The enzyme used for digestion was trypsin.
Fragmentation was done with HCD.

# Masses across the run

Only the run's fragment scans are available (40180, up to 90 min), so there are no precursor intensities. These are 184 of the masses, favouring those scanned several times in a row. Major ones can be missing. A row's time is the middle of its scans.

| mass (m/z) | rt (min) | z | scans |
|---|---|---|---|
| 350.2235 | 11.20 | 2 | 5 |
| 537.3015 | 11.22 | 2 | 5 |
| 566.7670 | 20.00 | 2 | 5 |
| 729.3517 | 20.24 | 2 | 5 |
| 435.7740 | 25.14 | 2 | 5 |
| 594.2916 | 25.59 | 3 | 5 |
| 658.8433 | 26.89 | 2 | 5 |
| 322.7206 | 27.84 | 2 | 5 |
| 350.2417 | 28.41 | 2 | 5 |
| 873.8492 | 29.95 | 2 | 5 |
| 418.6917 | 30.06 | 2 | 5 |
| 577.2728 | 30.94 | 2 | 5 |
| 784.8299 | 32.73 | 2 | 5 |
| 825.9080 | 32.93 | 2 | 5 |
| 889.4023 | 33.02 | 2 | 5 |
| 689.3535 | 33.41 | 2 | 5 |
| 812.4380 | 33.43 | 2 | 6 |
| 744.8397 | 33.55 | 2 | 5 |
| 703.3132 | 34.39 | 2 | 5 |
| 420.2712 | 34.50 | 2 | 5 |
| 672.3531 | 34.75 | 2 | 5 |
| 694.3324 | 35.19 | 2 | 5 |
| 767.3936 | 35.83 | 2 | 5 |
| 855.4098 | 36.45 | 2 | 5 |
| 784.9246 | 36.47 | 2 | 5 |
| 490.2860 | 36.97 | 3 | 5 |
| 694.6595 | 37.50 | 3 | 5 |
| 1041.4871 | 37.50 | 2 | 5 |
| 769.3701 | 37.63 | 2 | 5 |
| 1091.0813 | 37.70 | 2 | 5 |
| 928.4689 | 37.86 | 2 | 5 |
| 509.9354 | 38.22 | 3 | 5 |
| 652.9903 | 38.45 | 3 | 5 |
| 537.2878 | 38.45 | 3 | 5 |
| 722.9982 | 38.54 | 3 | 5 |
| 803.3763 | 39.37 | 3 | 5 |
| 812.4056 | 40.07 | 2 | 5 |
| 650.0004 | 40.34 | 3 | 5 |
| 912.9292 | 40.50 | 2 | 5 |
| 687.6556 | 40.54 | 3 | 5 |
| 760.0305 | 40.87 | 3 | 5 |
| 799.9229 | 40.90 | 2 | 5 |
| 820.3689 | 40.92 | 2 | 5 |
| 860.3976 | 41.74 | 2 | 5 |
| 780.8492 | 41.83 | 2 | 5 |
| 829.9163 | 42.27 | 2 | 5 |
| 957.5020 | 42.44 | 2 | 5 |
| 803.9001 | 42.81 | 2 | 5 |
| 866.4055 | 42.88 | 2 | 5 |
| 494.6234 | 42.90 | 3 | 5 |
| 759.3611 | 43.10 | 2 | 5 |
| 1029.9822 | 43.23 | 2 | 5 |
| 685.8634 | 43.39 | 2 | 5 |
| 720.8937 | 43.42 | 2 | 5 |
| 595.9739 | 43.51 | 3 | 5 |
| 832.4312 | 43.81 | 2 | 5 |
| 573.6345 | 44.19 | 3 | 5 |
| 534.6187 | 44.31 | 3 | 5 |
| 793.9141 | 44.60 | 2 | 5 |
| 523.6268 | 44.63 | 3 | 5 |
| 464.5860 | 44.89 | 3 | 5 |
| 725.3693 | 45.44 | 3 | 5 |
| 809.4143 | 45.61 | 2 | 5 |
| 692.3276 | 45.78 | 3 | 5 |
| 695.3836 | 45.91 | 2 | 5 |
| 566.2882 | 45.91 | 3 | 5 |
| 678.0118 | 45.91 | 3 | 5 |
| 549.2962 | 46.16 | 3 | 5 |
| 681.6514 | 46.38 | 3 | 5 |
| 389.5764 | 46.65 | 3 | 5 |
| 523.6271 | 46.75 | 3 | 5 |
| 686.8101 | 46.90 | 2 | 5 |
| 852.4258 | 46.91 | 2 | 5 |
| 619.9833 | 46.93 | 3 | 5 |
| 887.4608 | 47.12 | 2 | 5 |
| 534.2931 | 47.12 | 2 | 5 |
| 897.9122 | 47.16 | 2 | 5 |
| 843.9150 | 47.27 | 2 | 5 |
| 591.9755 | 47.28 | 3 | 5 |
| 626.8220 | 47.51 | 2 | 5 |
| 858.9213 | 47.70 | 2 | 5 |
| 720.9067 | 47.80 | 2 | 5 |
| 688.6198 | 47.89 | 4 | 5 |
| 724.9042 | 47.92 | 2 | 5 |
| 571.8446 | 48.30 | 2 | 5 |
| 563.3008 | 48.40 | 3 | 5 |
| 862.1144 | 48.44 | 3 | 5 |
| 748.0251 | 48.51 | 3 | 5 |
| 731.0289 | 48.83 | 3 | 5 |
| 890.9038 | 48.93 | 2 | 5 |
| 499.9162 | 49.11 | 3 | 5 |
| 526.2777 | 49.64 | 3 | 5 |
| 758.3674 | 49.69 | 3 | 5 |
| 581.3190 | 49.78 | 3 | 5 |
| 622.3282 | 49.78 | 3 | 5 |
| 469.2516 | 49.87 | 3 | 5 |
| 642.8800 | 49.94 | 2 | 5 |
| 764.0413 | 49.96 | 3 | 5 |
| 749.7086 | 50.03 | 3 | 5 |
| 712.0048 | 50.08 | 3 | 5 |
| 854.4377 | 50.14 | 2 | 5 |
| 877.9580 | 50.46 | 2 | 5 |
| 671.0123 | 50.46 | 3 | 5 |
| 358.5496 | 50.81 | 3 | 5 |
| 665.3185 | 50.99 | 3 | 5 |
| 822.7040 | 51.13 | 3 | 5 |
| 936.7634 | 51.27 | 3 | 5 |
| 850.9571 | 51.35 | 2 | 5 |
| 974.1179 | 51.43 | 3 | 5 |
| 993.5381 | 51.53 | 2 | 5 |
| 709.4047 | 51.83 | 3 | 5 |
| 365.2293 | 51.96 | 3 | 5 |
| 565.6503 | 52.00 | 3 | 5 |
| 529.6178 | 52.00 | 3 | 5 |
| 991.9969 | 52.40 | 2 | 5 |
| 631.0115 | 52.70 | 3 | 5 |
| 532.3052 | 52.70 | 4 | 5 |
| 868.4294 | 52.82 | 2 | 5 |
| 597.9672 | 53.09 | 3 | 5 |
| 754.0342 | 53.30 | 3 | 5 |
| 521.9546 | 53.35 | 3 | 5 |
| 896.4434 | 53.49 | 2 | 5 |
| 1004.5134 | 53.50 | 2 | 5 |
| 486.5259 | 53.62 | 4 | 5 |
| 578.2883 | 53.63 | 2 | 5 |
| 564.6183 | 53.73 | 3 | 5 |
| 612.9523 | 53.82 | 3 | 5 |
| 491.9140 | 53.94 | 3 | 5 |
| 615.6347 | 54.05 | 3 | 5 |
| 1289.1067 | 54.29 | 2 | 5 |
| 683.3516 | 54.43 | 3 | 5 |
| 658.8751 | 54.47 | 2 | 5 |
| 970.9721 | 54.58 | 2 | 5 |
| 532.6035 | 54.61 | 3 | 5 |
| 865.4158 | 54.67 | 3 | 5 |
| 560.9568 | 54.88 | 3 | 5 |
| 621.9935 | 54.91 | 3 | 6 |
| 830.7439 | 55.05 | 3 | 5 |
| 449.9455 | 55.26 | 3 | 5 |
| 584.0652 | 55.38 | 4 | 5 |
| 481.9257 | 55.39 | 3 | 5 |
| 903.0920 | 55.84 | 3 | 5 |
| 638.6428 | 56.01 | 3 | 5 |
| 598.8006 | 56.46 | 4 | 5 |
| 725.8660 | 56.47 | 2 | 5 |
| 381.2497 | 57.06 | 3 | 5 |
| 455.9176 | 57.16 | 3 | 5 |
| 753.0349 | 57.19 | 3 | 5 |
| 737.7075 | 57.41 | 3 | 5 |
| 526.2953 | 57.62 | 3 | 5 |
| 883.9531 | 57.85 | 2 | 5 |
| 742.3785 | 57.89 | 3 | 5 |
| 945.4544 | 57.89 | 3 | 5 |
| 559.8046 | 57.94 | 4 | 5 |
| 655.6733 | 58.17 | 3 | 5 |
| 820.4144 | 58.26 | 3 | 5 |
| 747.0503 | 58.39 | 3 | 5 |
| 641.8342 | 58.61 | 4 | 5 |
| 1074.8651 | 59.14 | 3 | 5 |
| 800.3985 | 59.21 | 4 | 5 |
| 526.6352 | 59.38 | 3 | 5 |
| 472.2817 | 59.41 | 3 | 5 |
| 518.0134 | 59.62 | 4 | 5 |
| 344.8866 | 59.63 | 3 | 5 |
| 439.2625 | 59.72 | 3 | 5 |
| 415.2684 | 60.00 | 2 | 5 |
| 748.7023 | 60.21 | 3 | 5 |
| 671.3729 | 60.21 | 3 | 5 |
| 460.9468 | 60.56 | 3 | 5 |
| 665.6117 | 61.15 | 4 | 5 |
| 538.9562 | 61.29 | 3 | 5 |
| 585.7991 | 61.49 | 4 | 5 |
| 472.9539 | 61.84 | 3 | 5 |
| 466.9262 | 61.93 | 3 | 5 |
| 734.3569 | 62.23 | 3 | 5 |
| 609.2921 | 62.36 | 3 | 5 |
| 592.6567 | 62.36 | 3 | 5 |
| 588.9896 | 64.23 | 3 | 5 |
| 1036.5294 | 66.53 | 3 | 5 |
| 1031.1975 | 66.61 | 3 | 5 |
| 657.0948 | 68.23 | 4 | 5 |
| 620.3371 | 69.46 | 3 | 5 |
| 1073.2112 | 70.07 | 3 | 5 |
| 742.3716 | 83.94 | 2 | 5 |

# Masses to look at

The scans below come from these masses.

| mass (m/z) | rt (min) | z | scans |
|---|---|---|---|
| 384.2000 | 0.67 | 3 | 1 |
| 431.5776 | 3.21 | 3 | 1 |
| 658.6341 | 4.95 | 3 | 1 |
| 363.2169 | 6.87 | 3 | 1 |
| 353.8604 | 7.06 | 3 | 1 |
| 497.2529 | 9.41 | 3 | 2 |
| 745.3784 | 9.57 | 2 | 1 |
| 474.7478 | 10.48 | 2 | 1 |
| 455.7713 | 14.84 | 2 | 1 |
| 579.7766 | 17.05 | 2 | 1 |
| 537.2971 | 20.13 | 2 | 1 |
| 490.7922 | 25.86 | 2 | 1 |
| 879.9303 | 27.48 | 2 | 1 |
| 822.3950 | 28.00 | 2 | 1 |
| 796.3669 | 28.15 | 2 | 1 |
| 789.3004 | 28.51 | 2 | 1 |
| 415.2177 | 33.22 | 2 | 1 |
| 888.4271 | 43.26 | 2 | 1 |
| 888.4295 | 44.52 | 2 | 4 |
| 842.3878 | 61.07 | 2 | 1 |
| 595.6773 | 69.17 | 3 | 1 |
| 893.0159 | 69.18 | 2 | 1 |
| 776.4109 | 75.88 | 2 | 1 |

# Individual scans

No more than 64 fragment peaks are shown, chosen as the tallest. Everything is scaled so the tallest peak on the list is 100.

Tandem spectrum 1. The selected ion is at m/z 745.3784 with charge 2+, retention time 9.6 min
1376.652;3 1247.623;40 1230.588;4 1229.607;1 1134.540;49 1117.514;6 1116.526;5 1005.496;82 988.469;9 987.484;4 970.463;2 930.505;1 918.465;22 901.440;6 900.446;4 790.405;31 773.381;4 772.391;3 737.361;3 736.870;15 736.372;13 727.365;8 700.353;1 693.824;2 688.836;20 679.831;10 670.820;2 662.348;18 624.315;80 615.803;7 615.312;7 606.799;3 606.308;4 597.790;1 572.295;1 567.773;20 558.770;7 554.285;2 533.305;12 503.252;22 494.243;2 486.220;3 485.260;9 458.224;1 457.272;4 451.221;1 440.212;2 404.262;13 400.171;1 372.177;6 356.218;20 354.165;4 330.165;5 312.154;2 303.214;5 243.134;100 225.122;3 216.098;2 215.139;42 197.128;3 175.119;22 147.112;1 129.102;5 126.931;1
Peak labels: 175.119 -> y1 | 215.139 -> a2 | 216.098 -> int SQ | 225.122 -> b2-18 | 243.134 -> b2 | 303.214 -> y2 | 312.154 -> int LES-18 | 330.165 -> int LES | 354.165 -> int ELE-18 | 356.218 -> b3 | 372.177 -> int ELE | 404.262 -> y3 | 451.221 -> y7-17^2 | 458.224 -> int LESQ | 485.260 -> b4 | 494.243 -> y8-18^2 | 503.252 -> y8^2 | 533.305 -> y4 | 554.285 -> b5-18 | 558.770 -> y9-18^2 | 567.773 -> y9^2 | 572.295 -> b5 | 615.312 -> y10-18^2 | 615.803 -> y10-17^2 | 624.315 -> y10^2 | 662.348 -> y5 | 679.831 -> y11-18^2 | 688.836 -> y11^2 | 700.353 -> b6 | 736.372 -> precursor-18^2 | 736.870 -> precursor-17^2 | 772.391 -> y6-18 | 773.381 -> y6-17 | 790.405 -> y6 | 900.446 -> y7-18 | 901.440 -> y7-17 | 918.465 -> y7 | 987.484 -> y8-18 | 988.469 -> y8-17 | 1005.496 -> y8 | 1116.526 -> y9-18 | 1117.514 -> y9-17 | 1134.540 -> y9 | 1229.607 -> y10-18 | 1230.588 -> y10-17 | 1247.623 -> y10
First choice: LELESQQEETKR
Est. probability: 99%

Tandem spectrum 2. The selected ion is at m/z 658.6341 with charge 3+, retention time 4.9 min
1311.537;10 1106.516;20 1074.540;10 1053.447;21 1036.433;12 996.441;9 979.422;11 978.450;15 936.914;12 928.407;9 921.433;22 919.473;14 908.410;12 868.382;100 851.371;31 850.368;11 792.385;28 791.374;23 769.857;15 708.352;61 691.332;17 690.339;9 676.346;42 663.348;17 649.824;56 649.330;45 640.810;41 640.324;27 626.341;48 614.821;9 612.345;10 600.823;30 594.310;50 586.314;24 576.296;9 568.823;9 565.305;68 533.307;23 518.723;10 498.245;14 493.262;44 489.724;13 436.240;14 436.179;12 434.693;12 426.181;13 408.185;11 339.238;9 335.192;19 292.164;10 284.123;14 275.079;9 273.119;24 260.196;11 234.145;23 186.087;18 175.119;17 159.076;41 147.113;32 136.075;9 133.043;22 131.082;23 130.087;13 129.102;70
Peak labels: 129.102 -> y1-18 | 130.087 -> y1-17 | 131.082 -> a2 | 133.043 -> imm C(cam) | 136.075 -> imm Y | 147.113 -> y1 | 159.076 -> b2 | 186.087 -> int GQ | 234.145 -> y2 | 273.119 -> b3 | 275.079 -> int C[Carbamidomethyl]N | 292.164 -> int YK | 335.192 -> y3 | 408.185 -> a4 | 426.181 -> y8-17^2 | 434.693 -> y8^2 | 436.179 -> b4 | 436.240 -> y4 | 489.724 -> b9^2 | 493.262 -> y5 | 518.723 -> y10-17^2 | 576.296 -> y6-18 | 594.310 -> y6 | 663.348 -> b6 | 690.339 -> y7-18 | 691.332 -> y7-17 | 708.352 -> y7 | 769.857 -> y14^2 | 792.385 -> b7 | 850.368 -> y8-18 | 868.382 -> y8 | 908.410 -> y16^2 | 921.433 -> b8 | 928.407 -> y17-17^2 | 936.914 -> y17^2 | 978.450 -> b9 | 979.422 -> y9-17 | 996.441 -> y9 | 1036.433 -> y10-17 | 1106.516 -> b10 | 1311.537 -> y12
First choice: TGNYKVEEGQC[Carbamidomethyl]NTGTTSK
Est. probability: 99%

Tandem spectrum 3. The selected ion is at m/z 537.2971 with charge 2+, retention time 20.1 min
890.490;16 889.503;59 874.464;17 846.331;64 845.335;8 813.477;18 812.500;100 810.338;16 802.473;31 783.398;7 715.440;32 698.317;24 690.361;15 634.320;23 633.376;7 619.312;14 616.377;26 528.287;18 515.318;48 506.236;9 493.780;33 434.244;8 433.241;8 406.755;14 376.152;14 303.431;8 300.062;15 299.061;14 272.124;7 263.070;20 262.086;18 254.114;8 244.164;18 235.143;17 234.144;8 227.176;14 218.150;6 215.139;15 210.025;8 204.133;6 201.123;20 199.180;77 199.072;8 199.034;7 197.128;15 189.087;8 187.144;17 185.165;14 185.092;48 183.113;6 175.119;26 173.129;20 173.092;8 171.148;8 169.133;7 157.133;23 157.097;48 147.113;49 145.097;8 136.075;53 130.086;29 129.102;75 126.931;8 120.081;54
Peak labels: 129.102 -> y1-18 | 130.086 -> y1-17 | 147.113 -> y1 | 157.097 -> a2 | 185.092 -> b2 | 234.144 -> y2 | 254.114 -> b3-18 | 272.124 -> b3 | 493.780 -> y10^2 | 515.318 -> y5 | 528.287 -> precursor-18^2 | 715.440 -> y7 | 802.473 -> y8 | 889.503 -> y9
First choice: SPSSSLPIASK
Est. probability: 95%

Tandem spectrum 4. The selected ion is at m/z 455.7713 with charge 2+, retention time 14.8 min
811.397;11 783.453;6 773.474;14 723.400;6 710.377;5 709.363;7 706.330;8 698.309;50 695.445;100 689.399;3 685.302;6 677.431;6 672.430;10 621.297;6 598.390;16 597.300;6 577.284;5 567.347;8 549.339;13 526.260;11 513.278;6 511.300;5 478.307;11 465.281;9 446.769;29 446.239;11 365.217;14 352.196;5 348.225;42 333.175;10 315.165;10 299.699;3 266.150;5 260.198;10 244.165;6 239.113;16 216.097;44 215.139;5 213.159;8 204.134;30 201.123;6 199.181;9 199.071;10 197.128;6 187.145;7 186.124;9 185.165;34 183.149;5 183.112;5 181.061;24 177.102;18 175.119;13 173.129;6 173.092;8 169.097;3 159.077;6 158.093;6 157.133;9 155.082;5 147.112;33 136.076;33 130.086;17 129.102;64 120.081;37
Peak labels: 129.102 -> y1-18 | 130.086 -> y1-17 | 147.112 -> y1 | 186.124 -> y2-18 | 204.134 -> y2 | 239.113 -> b2 | 315.165 -> y3-18 | 333.175 -> y3 | 352.196 -> b3 | 446.769 -> precursor-18^2 | 465.281 -> b4 | 672.430 -> y6 | 689.399 -> b6-18 | 773.474 -> y7
First choice: HTLLIEGK
Est. probability: 95%

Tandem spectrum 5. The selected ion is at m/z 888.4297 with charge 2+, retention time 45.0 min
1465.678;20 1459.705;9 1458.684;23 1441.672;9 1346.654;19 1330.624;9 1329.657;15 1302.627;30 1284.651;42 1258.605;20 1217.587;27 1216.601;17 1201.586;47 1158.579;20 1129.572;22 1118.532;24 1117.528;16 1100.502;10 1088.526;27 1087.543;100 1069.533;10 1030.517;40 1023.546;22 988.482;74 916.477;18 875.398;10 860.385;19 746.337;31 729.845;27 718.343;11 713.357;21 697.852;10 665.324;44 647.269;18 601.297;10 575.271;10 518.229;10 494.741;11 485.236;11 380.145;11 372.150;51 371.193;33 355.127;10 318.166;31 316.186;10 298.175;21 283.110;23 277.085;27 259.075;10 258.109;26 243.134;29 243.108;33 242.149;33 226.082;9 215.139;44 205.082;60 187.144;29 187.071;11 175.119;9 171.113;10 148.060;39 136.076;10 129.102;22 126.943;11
Peak labels: 148.060 -> y1 | 171.113 -> int LG | 187.071 -> y2-18 | 205.082 -> y2 | 215.139 -> int IE-28 | 242.149 -> b3 | 243.108 -> int NQ | 243.134 -> int IE | 258.109 -> int QE | 259.075 -> int EM[Oxidation]-18 | 277.085 -> int EM[Oxidation] | 318.166 -> y3 | 371.193 -> b4 | 372.150 -> int NQE | 485.236 -> int NQEL | 494.741 -> b9^2 | 518.229 -> b5 | 575.271 -> y5 | 601.297 -> b11^2 | 647.269 -> b6 | 665.324 -> b12^2 | 718.343 -> a7 | 729.845 -> b13^2 | 746.337 -> b7 | 860.385 -> b8 | 916.477 -> y8 | 988.482 -> b9 | 1023.546 -> b10-64 | 1030.517 -> y9 | 1069.533 -> b10-18 | 1087.543 -> b10 | 1129.572 -> y10 | 1201.586 -> b11 | 1258.605 -> y11 | 1329.657 -> b12 | 1441.672 -> b13-17 | 1458.684 -> b13
First choice: GAIEM[Oxidation]EVNKVNQELGE
Est. probability: 99%

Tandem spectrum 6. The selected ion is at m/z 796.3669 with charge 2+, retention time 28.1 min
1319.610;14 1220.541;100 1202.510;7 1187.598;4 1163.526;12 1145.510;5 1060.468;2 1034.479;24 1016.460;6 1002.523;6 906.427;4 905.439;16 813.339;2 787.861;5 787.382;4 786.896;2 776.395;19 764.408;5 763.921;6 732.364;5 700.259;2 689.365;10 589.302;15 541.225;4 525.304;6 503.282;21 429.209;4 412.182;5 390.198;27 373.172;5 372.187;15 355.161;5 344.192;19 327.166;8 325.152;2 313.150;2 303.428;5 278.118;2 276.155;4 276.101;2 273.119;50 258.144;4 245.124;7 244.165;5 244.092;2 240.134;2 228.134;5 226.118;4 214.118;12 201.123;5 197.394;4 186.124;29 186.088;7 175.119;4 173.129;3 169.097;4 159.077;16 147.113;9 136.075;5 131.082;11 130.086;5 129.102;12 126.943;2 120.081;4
Peak labels: 129.102 -> y1-18 | 130.086 -> y1-17 | 131.082 -> a2 | 147.113 -> y1 | 159.077 -> b2 | 186.088 -> int AN | 186.124 -> int NV-28 | 214.118 -> int NV | 228.134 -> int IN | 244.092 -> int NE | 245.124 -> a3 | 258.144 -> y2-18 | 273.119 -> b3 | 276.155 -> y2 | 344.192 -> a4 | 355.161 -> b4-17 | 372.187 -> b4 | 373.172 -> y3-17 | 390.198 -> y3 | 412.182 -> b5-17 | 429.209 -> b5 | 503.282 -> y4 | 541.225 -> b6-17 | 689.365 -> y5 | 776.395 -> y6 | 905.439 -> y7 | 1016.460 -> y8-18 | 1034.479 -> y8 | 1145.510 -> y9-18 | 1163.526 -> y9 | 1220.541 -> y10 | 1319.610 -> y11
First choice: SANVGEEESWINEK
Est. probability: 99%

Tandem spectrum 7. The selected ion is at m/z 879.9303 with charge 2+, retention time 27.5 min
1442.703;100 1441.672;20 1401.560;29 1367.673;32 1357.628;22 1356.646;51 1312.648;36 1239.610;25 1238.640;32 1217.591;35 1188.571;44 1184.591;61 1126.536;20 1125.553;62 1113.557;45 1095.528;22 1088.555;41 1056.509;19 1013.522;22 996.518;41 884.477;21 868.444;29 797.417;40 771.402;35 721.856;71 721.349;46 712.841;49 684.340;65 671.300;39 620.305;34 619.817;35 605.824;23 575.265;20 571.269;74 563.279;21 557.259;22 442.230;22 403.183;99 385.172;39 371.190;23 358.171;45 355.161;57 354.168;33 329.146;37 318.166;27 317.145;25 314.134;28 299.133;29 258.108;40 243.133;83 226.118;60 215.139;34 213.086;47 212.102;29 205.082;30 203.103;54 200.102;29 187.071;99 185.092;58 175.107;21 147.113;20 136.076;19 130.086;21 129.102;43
Peak labels: 175.107 -> a2 | 185.092 -> b2-18 | 187.071 -> y2-18 | 203.103 -> b2 | 205.082 -> y2 | 299.133 -> b3-18 | 317.145 -> b3 | 318.166 -> y3 | 329.146 -> int AQE | 355.161 -> int PQE | 371.190 -> int QEL | 442.230 -> int LAQE | 557.259 -> y5-18 | 575.265 -> y5 | 671.300 -> b6 | 712.841 -> b13-17^2 | 721.349 -> b13^2 | 721.856 -> y13^2 | 1088.555 -> y10 | 1095.528 -> b10-18 | 1113.557 -> b10 | 1184.591 -> b11 | 1217.591 -> y11 | 1312.648 -> b12 | 1441.672 -> b13 | 1442.703 -> y13
First choice: TTNPQESNKLAQELEG
Est. probability: 99%

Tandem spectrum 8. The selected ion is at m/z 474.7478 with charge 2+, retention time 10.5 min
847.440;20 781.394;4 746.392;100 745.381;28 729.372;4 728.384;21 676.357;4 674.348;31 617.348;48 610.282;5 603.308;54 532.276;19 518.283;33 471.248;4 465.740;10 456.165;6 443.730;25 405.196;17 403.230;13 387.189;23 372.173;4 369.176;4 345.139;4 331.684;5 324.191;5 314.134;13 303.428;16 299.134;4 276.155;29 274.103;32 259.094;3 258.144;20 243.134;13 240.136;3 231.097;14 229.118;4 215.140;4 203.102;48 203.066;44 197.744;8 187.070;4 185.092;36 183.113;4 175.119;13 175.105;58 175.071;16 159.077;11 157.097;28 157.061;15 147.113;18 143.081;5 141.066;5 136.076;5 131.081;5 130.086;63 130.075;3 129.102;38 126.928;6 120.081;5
Peak labels: 129.102 -> y1-18 | 130.086 -> y1-17 | 147.113 -> y1 | 175.105 -> a2 | 185.092 -> b2-18 | 203.102 -> b2 | 215.140 -> int LE-28 | 229.118 -> int EV | 231.097 -> int TE | 243.134 -> int LE | 258.144 -> y2-18 | 259.094 -> int EE | 276.155 -> y2 | 314.134 -> b3-18 | 372.173 -> int LEE | 387.189 -> y3-18 | 405.196 -> y3 | 465.740 -> precursor-18^2 | 471.248 -> int EVLE | 518.283 -> y4 | 617.348 -> y5 | 728.384 -> y6-18 | 729.372 -> y6-17 | 746.392 -> y6 | 847.440 -> y7
First choice: TTEVLEEK
Est. probability: 99%

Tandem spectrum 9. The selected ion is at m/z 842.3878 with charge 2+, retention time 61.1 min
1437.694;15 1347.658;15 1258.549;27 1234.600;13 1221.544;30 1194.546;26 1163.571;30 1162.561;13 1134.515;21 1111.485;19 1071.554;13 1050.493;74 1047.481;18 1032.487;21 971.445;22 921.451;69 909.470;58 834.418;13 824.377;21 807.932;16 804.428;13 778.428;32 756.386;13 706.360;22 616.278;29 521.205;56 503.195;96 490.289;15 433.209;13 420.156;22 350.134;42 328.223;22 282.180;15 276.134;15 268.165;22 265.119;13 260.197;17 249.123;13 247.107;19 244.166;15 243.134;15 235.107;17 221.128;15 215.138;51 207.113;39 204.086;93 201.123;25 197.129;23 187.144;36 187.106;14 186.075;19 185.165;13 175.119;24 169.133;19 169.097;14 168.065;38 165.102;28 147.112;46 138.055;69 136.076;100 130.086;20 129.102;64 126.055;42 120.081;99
Peak labels: 129.102 -> y1-18 | 130.086 -> y1-17 | 136.076 -> imm Y | 147.112 -> y1 | 260.197 -> y2 | 420.156 -> b3 | 490.289 -> y4 | 503.195 -> b4-18 | 521.205 -> b4 | 616.278 -> b5-18 | 706.360 -> y6 | 834.418 -> y7 | 921.451 -> y8 | 1032.487 -> y9-18 | 1050.493 -> y9 | 1163.571 -> y10
First choice: C[Pyro-carbamidomethyl]LYTLESQTDTEIK
Est. probability: 40%

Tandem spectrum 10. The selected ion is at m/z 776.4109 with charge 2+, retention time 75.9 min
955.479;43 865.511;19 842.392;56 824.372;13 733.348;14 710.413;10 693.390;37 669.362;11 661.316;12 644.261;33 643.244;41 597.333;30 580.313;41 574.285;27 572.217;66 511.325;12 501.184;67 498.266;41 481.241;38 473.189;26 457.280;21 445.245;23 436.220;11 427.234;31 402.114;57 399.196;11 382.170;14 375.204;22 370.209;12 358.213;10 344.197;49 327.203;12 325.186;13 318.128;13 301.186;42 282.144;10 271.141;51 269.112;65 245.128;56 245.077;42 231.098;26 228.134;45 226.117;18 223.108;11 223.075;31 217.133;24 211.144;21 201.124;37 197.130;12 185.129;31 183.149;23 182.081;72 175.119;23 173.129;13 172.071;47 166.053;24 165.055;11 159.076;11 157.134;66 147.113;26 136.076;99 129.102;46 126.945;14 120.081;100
Peak labels: 120.081 -> imm F | 136.076 -> imm Y | 172.071 -> b2 | 182.081 -> y1 | 269.112 -> y2 | 271.141 -> b3 | 318.128 -> int TES | 327.203 -> int VQV | 344.197 -> int PFV | 358.213 -> int LPF | 382.170 -> b4-17 | 399.196 -> b4 | 445.245 -> int PFVT | 457.280 -> int VLPF | 481.241 -> b5-17 | 498.266 -> b5 | 574.285 -> int PFVTE | 580.313 -> b6-17 | 597.333 -> b6 | 661.316 -> int PFVTES | 693.390 -> b7-17 | 710.413 -> b7 | 824.372 -> y7-18 | 842.392 -> y7 | 955.479 -> y8
First choice: GNVQVVLPFVTESY
Est. probability: 99%

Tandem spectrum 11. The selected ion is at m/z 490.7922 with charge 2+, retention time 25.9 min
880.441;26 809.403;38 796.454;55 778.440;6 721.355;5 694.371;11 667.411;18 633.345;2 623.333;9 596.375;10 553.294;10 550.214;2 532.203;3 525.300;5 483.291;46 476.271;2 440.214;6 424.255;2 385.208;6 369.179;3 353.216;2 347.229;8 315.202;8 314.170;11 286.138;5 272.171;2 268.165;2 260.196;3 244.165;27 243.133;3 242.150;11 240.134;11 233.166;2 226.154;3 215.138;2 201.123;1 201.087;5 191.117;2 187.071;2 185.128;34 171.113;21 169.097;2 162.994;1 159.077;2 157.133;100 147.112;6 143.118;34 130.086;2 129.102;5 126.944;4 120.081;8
Peak labels: 129.102 -> y1-18 | 130.086 -> y1-17 | 147.112 -> y1 | 157.133 -> a2 | 169.097 -> int PA | 185.128 -> b2 | 201.087 -> int EA | 215.138 -> int IE-28 | 226.154 -> y2-18 | 240.134 -> int PAA | 242.150 -> y5^2 | 243.133 -> int IE | 244.165 -> y2 | 314.170 -> b3 | 315.202 -> y3 | 353.216 -> int ALPA | 385.208 -> b4 | 483.291 -> y5 | 596.375 -> y6 | 667.411 -> y7 | 778.440 -> y8-18 | 796.454 -> y8
First choice: AIEALPAAPK
Est. probability: 99%
Further peaks fit a co-eluting peptide: VADAFESIK [z=2] - 171.113 -> b2 | 260.196 -> y2 | 286.138 -> b3 | 347.229 -> y3 | 476.271 -> y4 | 694.371 -> y6 | 809.403 -> y7 | 880.441 -> y8

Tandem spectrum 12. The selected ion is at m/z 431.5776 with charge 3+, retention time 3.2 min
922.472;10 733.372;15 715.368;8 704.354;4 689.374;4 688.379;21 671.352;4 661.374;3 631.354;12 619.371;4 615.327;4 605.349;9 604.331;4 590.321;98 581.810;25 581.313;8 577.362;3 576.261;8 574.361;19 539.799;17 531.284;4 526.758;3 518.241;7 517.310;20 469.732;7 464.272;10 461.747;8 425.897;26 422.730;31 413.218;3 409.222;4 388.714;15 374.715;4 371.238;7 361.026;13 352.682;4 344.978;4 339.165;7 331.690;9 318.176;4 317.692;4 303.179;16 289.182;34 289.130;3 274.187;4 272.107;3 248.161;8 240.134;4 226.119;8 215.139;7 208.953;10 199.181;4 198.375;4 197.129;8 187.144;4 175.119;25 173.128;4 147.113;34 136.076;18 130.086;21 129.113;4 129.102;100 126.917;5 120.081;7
Peak labels: 129.113 -> imm R | 175.119 -> y1 | 187.144 -> a2 | 197.129 -> b2-18 | 215.139 -> b2 | 274.187 -> y2 | 303.179 -> b5^2 | 331.690 -> b6^2 | 371.238 -> b3 | 388.714 -> b7^2 | 413.218 -> y8^2 | 425.897 -> precursor-17^3 | 461.747 -> y9^2 | 517.310 -> y5 | 531.284 -> y10-17^2 | 539.799 -> y10^2 | 581.313 -> y11-18^2 | 581.810 -> y11-17^2 | 590.321 -> y11^2 | 605.349 -> b5 | 631.354 -> y6 | 671.352 -> y7-17 | 688.379 -> y7 | 922.472 -> y9
First choice: ITRPHGNSGVVR
Est. probability: 99%

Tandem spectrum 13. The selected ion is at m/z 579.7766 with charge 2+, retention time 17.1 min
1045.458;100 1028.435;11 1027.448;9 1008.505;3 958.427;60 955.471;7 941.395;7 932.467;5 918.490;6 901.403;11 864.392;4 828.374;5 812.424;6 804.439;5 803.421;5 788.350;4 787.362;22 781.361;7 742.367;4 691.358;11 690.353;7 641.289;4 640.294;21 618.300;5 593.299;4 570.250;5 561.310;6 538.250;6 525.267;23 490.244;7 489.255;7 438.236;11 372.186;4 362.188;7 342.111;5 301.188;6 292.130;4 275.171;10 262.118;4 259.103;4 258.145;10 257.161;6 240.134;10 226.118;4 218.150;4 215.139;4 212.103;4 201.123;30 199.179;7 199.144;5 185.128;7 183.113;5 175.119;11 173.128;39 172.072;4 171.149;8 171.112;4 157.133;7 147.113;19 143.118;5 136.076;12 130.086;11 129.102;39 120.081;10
Peak labels: 120.081 -> imm F | 129.102 -> y1-18 | 130.086 -> y1-17 | 136.076 -> imm Y | 147.113 -> y1 | 172.072 -> int GN | 173.128 -> a2 | 183.113 -> b2-18 | 201.123 -> b2 | 240.134 -> b3-18 | 257.161 -> y2-18 | 258.145 -> b3 | 259.103 -> int SGN | 262.118 -> int NF | 275.171 -> y2 | 292.130 -> int YQ | 372.186 -> b4 | 438.236 -> y3 | 525.267 -> y4 | 640.294 -> y5 | 787.362 -> y6 | 901.403 -> y7 | 941.395 -> y8-17 | 958.427 -> y8 | 1027.448 -> y9-18 | 1028.435 -> y9-17 | 1045.458 -> y9
First choice: ISGNFDSYQK
Est. probability: 99%

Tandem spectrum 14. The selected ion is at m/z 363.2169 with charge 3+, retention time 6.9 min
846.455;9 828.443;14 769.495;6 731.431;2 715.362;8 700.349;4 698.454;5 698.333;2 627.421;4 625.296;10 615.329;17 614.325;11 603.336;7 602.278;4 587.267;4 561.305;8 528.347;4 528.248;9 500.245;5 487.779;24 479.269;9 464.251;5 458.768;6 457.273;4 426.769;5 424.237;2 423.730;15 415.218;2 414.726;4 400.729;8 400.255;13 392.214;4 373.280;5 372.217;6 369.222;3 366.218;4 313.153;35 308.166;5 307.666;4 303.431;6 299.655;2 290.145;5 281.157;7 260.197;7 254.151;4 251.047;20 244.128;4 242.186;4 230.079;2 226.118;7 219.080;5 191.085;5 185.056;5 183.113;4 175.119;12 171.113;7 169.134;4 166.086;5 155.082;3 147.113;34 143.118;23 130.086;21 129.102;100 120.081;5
Peak labels: 129.102 -> y1-18 | 130.086 -> y1-17 | 147.113 -> y1 | 242.186 -> b2 | 260.197 -> y2 | 366.218 -> y6^2 | 373.280 -> y3 | 414.726 -> b7^2 | 415.218 -> y7-17^2 | 423.730 -> y7^2 | 479.269 -> y8-17^2 | 487.779 -> y8^2 | 603.336 -> y5 | 698.333 -> b6-17 | 715.362 -> b6 | 731.431 -> y6 | 828.443 -> b7 | 846.455 -> y7
First choice: LKDKDDLIK
Est. probability: 99%

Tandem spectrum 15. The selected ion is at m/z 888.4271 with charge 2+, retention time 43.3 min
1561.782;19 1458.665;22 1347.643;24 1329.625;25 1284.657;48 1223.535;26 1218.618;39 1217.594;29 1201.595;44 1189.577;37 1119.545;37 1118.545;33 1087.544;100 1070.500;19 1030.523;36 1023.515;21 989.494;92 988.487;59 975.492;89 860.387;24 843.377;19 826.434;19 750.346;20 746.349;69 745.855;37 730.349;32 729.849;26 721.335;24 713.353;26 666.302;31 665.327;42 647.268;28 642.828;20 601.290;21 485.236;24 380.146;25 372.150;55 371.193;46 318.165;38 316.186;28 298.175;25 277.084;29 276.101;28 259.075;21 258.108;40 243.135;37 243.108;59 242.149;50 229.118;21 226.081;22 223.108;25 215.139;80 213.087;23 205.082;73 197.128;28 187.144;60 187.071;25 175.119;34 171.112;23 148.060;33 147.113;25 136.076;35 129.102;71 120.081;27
Same precursor as scan 5, but 2 min earlier. The peaks in common include that scan's b11^2, b12^2, b13, b13^2, y1, y2, y3 and y9.
Peak labels: 148.060 -> y1 | 187.071 -> y2-18 | 205.082 -> y2 | 242.149 -> b3 | 318.165 -> y3 | 371.193 -> b4 | 372.150 -> int NQE | 485.236 -> int NQEL | 601.290 -> b11^2 | 647.268 -> b6 | 665.327 -> b12^2 | 721.335 -> b13-17^2 | 729.849 -> b13^2 | 730.349 -> b13^2 iso1 | 746.349 -> b7 | 860.387 -> b8 | 988.487 -> b9 | 1030.523 -> y9 | 1070.500 -> b10-17 | 1087.544 -> b10 | 1201.595 -> b11 | 1329.625 -> b12 | 1458.665 -> b13
First choice: GAIEM[Oxidation]EVNKVNQELGE
Est. probability: 99%

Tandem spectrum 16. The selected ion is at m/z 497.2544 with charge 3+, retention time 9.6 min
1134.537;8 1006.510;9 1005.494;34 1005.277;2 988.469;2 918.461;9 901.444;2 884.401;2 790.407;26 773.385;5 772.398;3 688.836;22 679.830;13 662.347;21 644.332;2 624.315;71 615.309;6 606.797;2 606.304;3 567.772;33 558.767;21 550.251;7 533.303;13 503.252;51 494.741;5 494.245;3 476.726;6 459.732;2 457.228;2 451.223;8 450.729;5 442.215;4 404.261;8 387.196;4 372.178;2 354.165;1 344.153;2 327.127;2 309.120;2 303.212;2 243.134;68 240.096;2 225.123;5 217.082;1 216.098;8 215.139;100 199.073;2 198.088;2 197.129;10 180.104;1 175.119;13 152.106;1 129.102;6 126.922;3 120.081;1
Same neutral mass as scan 1, in a different charge state and at about the same time. Shared peaks include scan 1's y6, y7, y8, y8^2, y9, y9^2, y10^2 and y11^2.
Peak labels: 175.119 -> y1 | 198.088 -> int SQ-18 | 215.139 -> a2 | 216.098 -> int SQ | 217.082 -> int ES | 225.123 -> b2-18 | 243.134 -> b2 | 303.212 -> y2 | 344.153 -> int SQQ | 354.165 -> int ELE-18 | 372.178 -> int ELE | 387.196 -> y6-17^2 | 404.261 -> y3 | 450.729 -> y7-18^2 | 451.223 -> y7-17^2 | 459.732 -> y7^2 | 494.245 -> y8-18^2 | 494.741 -> y8-17^2 | 503.252 -> y8^2 | 533.303 -> y4 | 558.767 -> y9-18^2 | 567.772 -> y9^2 | 615.309 -> y10-18^2 | 624.315 -> y10^2 | 644.332 -> y5-18 | 662.347 -> y5 | 679.830 -> y11-18^2 | 688.836 -> y11^2 | 772.398 -> y6-18 | 773.385 -> y6-17 | 790.407 -> y6 | 901.444 -> y7-17 | 918.461 -> y7 | 988.469 -> y8-17 | 1005.494 -> y8 | 1134.537 -> y9
First choice: LELESQQEETKR
Est. probability: 99%

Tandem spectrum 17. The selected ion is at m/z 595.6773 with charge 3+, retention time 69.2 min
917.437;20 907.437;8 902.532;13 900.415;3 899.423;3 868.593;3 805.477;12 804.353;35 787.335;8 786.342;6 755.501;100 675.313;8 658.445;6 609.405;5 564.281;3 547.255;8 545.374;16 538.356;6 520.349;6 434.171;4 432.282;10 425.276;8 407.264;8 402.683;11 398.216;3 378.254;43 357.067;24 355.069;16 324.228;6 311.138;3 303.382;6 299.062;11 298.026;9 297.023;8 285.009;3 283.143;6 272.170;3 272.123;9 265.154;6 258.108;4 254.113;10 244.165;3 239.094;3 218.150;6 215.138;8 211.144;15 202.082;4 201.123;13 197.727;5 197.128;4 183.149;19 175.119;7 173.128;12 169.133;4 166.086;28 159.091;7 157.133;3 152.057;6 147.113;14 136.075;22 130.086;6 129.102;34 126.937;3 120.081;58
Peak labels: 129.102 -> y1-18 | 130.086 -> y1-17 | 147.113 -> y1 | 173.128 -> a2 | 183.149 -> int IP-28 | 197.128 -> int LT-18 | 201.123 -> b2 | 211.144 -> int IP | 215.138 -> int LT | 218.150 -> y2 | 258.108 -> int QE | 324.228 -> int LIP | 378.254 -> y7^2 | 425.276 -> int PILT | 432.282 -> y4 | 434.171 -> int SM[Oxidation]AQ | 547.255 -> b5 | 658.445 -> y6 | 675.313 -> b6 | 755.501 -> y7 | 786.342 -> b7-18 | 787.335 -> b7-17 | 804.353 -> b7 | 868.593 -> y8 | 899.423 -> b8-18 | 900.415 -> b8-17 | 917.437 -> b8
First choice: ISM[Oxidation]AQQELIPILTLAK
Est. probability: 50%
Competing matches: ISM[Oxidation]AQQELIPILTIAK [50%]

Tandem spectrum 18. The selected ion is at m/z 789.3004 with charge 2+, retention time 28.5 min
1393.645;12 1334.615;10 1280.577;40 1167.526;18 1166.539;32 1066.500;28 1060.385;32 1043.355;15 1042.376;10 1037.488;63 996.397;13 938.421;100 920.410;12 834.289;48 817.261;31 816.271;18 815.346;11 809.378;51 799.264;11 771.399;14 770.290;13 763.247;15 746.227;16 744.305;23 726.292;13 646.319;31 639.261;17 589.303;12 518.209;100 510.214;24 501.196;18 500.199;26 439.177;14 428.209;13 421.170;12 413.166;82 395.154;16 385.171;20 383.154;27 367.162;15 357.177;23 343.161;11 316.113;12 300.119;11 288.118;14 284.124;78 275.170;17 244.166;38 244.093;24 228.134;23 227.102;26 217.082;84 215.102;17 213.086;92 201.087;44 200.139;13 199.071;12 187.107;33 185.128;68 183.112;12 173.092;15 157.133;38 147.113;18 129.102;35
Peak labels: 187.107 -> a2 | 215.102 -> b2 | 217.082 -> y2-18 | 284.124 -> int PDA | 288.118 -> y3-18 | 316.113 -> int DAE | 413.166 -> int EPDA | 500.199 -> y5-18 | 501.196 -> b5 | 518.209 -> y5 | 639.261 -> int PEPDAE | 726.292 -> y7-18 | 744.305 -> y7 | 746.227 -> b7-17 | 763.247 -> b7 | 770.290 -> b8-64 | 815.346 -> y8 | 816.271 -> b8-18 | 817.261 -> b8-17 | 834.289 -> b8 | 1042.376 -> b10-18 | 1043.355 -> b10-17 | 1060.385 -> b10
First choice: DVGDNDM[Oxidation]APEPDAES
Est. probability: 90%

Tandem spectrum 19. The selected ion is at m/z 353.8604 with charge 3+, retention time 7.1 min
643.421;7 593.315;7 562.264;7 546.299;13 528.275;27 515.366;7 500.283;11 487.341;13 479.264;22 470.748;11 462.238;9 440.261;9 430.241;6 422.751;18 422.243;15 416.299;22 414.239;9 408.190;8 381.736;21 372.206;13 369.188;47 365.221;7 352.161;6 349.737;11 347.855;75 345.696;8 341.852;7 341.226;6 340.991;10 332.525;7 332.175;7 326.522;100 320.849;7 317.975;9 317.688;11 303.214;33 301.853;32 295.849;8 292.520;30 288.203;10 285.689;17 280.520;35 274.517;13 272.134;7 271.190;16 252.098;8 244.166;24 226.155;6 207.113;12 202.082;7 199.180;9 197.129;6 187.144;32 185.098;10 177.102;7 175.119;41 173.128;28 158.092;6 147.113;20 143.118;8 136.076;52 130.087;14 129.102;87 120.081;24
Peak labels: -
First choice: unassigned

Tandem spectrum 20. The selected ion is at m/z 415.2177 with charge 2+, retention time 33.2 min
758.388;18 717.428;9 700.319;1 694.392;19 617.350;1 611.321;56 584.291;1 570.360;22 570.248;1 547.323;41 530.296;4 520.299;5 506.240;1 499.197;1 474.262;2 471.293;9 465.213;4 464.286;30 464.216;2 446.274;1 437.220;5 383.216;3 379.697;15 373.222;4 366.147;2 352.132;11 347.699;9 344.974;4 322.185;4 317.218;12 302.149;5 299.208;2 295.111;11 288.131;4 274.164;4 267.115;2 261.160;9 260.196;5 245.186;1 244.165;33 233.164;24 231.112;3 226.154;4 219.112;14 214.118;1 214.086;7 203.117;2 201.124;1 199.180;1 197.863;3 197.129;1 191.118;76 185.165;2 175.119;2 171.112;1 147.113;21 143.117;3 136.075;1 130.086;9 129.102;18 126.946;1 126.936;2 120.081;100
Peak labels: 120.081 -> imm F | 129.102 -> y1-18 | 130.086 -> y1-17 | 143.117 -> int GI-28 | 147.113 -> y1 | 171.112 -> int GI | 191.118 -> a2 | 219.112 -> b2 | 260.196 -> y2 | 267.115 -> int FM[Oxidation]-28 | 295.111 -> int FM[Oxidation] | 299.208 -> y3-18 | 302.149 -> b3-64 | 317.218 -> y3 | 347.699 -> y6-64^2 | 352.132 -> int M[Oxidation]FG | 366.147 -> b3 | 379.697 -> y6^2 | 383.216 -> precursor-64^2 | 446.274 -> y4-18 | 464.286 -> y4 | 465.213 -> int M[Oxidation]FGI | 499.197 -> int FM[Oxidation]FG | 506.240 -> b5-64 | 547.323 -> y5-64 | 611.321 -> y5 | 694.392 -> y6-64 | 758.388 -> y6
First choice: AFM[Oxidation]FGIK
Est. probability: 99%

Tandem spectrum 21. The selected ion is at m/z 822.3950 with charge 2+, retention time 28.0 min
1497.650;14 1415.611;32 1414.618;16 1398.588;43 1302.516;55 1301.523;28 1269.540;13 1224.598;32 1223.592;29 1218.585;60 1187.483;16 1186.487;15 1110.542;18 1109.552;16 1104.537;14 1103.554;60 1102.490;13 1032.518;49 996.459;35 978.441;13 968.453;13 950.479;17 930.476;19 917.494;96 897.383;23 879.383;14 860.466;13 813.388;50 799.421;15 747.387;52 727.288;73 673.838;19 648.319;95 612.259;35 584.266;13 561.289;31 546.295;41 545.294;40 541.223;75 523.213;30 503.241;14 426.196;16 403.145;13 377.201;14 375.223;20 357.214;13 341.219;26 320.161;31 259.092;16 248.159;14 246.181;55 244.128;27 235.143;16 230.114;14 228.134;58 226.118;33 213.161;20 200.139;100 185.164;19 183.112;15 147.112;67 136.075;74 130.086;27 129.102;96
Peak labels: 129.102 -> y1-18 | 130.086 -> y1-17 | 147.112 -> y1 | 185.164 -> int LV-28 | 213.161 -> int LV | 244.128 -> int DK | 246.181 -> y2 | 259.092 -> int EE | 357.214 -> y3-18 | 375.223 -> y3 | 403.145 -> int SGEE | 426.196 -> b4 | 523.213 -> b5-18 | 541.223 -> b5 | 561.289 -> y5 | 584.266 -> a6 | 612.259 -> b6 | 648.319 -> y6 | 673.838 -> y13^2 | 727.288 -> b7 | 747.387 -> y7 | 813.388 -> precursor-18^2 | 860.466 -> y8 | 879.383 -> b9-18 | 897.383 -> b9 | 917.494 -> y9 | 978.441 -> b10-18 | 996.459 -> b10 | 1032.518 -> y10 | 1103.554 -> y11 | 1218.585 -> y12 | 1269.540 -> b13 | 1398.588 -> b14 | 1497.650 -> b15
First choice: [Gln->pyro-Glu]-QADKDADGLVSGEEVK
Est. probability: 99%

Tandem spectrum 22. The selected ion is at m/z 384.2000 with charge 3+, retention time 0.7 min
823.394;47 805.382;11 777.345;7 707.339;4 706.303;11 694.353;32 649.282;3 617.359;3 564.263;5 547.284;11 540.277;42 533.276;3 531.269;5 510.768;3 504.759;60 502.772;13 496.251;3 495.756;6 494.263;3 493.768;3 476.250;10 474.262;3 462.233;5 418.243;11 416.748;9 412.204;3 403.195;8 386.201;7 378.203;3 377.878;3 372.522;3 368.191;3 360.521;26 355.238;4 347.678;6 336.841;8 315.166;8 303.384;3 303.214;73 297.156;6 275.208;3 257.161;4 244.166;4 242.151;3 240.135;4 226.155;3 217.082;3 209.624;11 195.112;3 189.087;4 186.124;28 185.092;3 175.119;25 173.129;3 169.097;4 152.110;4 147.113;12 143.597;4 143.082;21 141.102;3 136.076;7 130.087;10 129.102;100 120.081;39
Peak labels: 120.081 -> imm F | 143.082 -> b2 | 143.597 -> y2-17^2 | 152.110 -> y2^2 | 175.119 -> y1 | 186.124 -> int GK | 209.624 -> y3^2 | 257.161 -> int AGK | 297.156 -> int GKE-18 | 303.214 -> y2 | 315.166 -> int GKE | 336.841 -> y8^3 | 347.678 -> y5^2 | 360.521 -> y9^3 | 386.201 -> int AGKE | 403.195 -> y6-18^2 | 412.204 -> y6^2 | 418.243 -> y3 | 462.233 -> int GKEF | 476.250 -> y7^2 | 495.756 -> y8-18^2 | 496.251 -> y8-17^2 | 504.759 -> y8^2 | 531.269 -> y9-18^2 | 540.277 -> y9^2 | 547.284 -> y4 | 694.353 -> y5 | 805.382 -> y6-18 | 823.394 -> y6
First choice: AAGKEFEDKR
Est. probability: 99%

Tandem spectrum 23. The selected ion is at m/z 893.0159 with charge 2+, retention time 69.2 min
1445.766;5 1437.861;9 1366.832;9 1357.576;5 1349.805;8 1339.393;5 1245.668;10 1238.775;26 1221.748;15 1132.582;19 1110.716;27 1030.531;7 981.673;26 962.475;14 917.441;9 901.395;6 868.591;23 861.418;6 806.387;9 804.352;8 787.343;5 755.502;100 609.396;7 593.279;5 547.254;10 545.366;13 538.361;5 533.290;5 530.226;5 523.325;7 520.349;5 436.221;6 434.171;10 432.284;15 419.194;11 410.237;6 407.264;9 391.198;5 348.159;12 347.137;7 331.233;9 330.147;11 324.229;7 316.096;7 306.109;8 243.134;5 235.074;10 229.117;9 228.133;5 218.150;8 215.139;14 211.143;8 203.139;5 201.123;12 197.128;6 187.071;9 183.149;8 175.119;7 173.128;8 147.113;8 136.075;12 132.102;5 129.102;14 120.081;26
Peak labels: 129.102 -> y1-18 | 147.113 -> y1 | 173.128 -> a2 | 183.149 -> int IP-28 | 197.128 -> int LT-18 | 201.123 -> b2 | 211.143 -> int IP | 215.139 -> int LT | 218.150 -> y2 | 235.074 -> int SM[Oxidation] | 243.134 -> int EL | 306.109 -> int SM[Oxidation]A | 324.229 -> int LIP | 330.147 -> b3-18 | 331.233 -> y3 | 347.137 -> int M[Oxidation]AQ | 348.159 -> b3 | 391.198 -> a4 | 419.194 -> b4 | 432.284 -> y4 | 434.171 -> int SM[Oxidation]AQ | 530.226 -> b5-17 | 538.361 -> int PILTL | 545.366 -> y5 | 547.254 -> b5 | 609.396 -> int PILTLA | 755.502 -> y7 | 804.352 -> b7 | 868.591 -> y8 | 917.441 -> b8 | 981.673 -> y9 | 1030.531 -> b9 | 1110.716 -> y10 | 1221.748 -> y11-17 | 1238.775 -> y11 | 1349.805 -> y12-17 | 1366.832 -> y12 | 1437.861 -> y13
First choice: ISM[Oxidation]AQQELIPILTLAK
Est. probability: 50%
Competing matches: ISM[Oxidation]AQQELIPILTIAK [50%]

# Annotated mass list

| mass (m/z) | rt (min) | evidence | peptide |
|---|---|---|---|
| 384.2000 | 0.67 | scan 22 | AAGKEFEDKR |
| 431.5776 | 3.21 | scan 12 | ITRPHGNSGVVR |
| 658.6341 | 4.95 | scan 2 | TGNYKVEEGQC[Carbamidomethyl]NTGTTSK |
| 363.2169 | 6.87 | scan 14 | LKDKDDLIK |
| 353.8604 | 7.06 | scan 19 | no label |
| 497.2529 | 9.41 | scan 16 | LELESQQEETKR |
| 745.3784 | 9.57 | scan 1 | LELESQQEETKR |
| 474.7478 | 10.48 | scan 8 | TTEVLEEK |
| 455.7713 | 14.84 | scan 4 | HTLLIEGK |
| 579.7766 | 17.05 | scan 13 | ISGNFDSYQK |
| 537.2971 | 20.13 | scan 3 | SPSSSLPIASK |
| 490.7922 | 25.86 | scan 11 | AIEALPAAPK |
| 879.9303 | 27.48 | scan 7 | TTNPQESNKLAQELEG |
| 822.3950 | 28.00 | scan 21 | [Gln->pyro-Glu]-QADKDADGLVSGEEVK |
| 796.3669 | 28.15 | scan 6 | SANVGEEESWINEK |
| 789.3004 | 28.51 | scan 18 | DVGDNDM[Oxidation]APEPDAES |
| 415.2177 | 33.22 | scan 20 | AFM[Oxidation]FGIK |
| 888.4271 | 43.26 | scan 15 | GAIEM[Oxidation]EVNKVNQELGE |
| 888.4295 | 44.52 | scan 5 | GAIEM[Oxidation]EVNKVNQELGE |
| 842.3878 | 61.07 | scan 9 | C[Pyro-carbamidomethyl]LYTLESQTDTEIK (only a guess) |
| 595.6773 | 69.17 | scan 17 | ISM[Oxidation]AQQELIPILTLAK (I or L uncertain) |
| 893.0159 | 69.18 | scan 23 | ISM[Oxidation]AQQELIPILTLAK (I or L uncertain) |
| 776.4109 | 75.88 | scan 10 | GNVQVVLPFVTESY |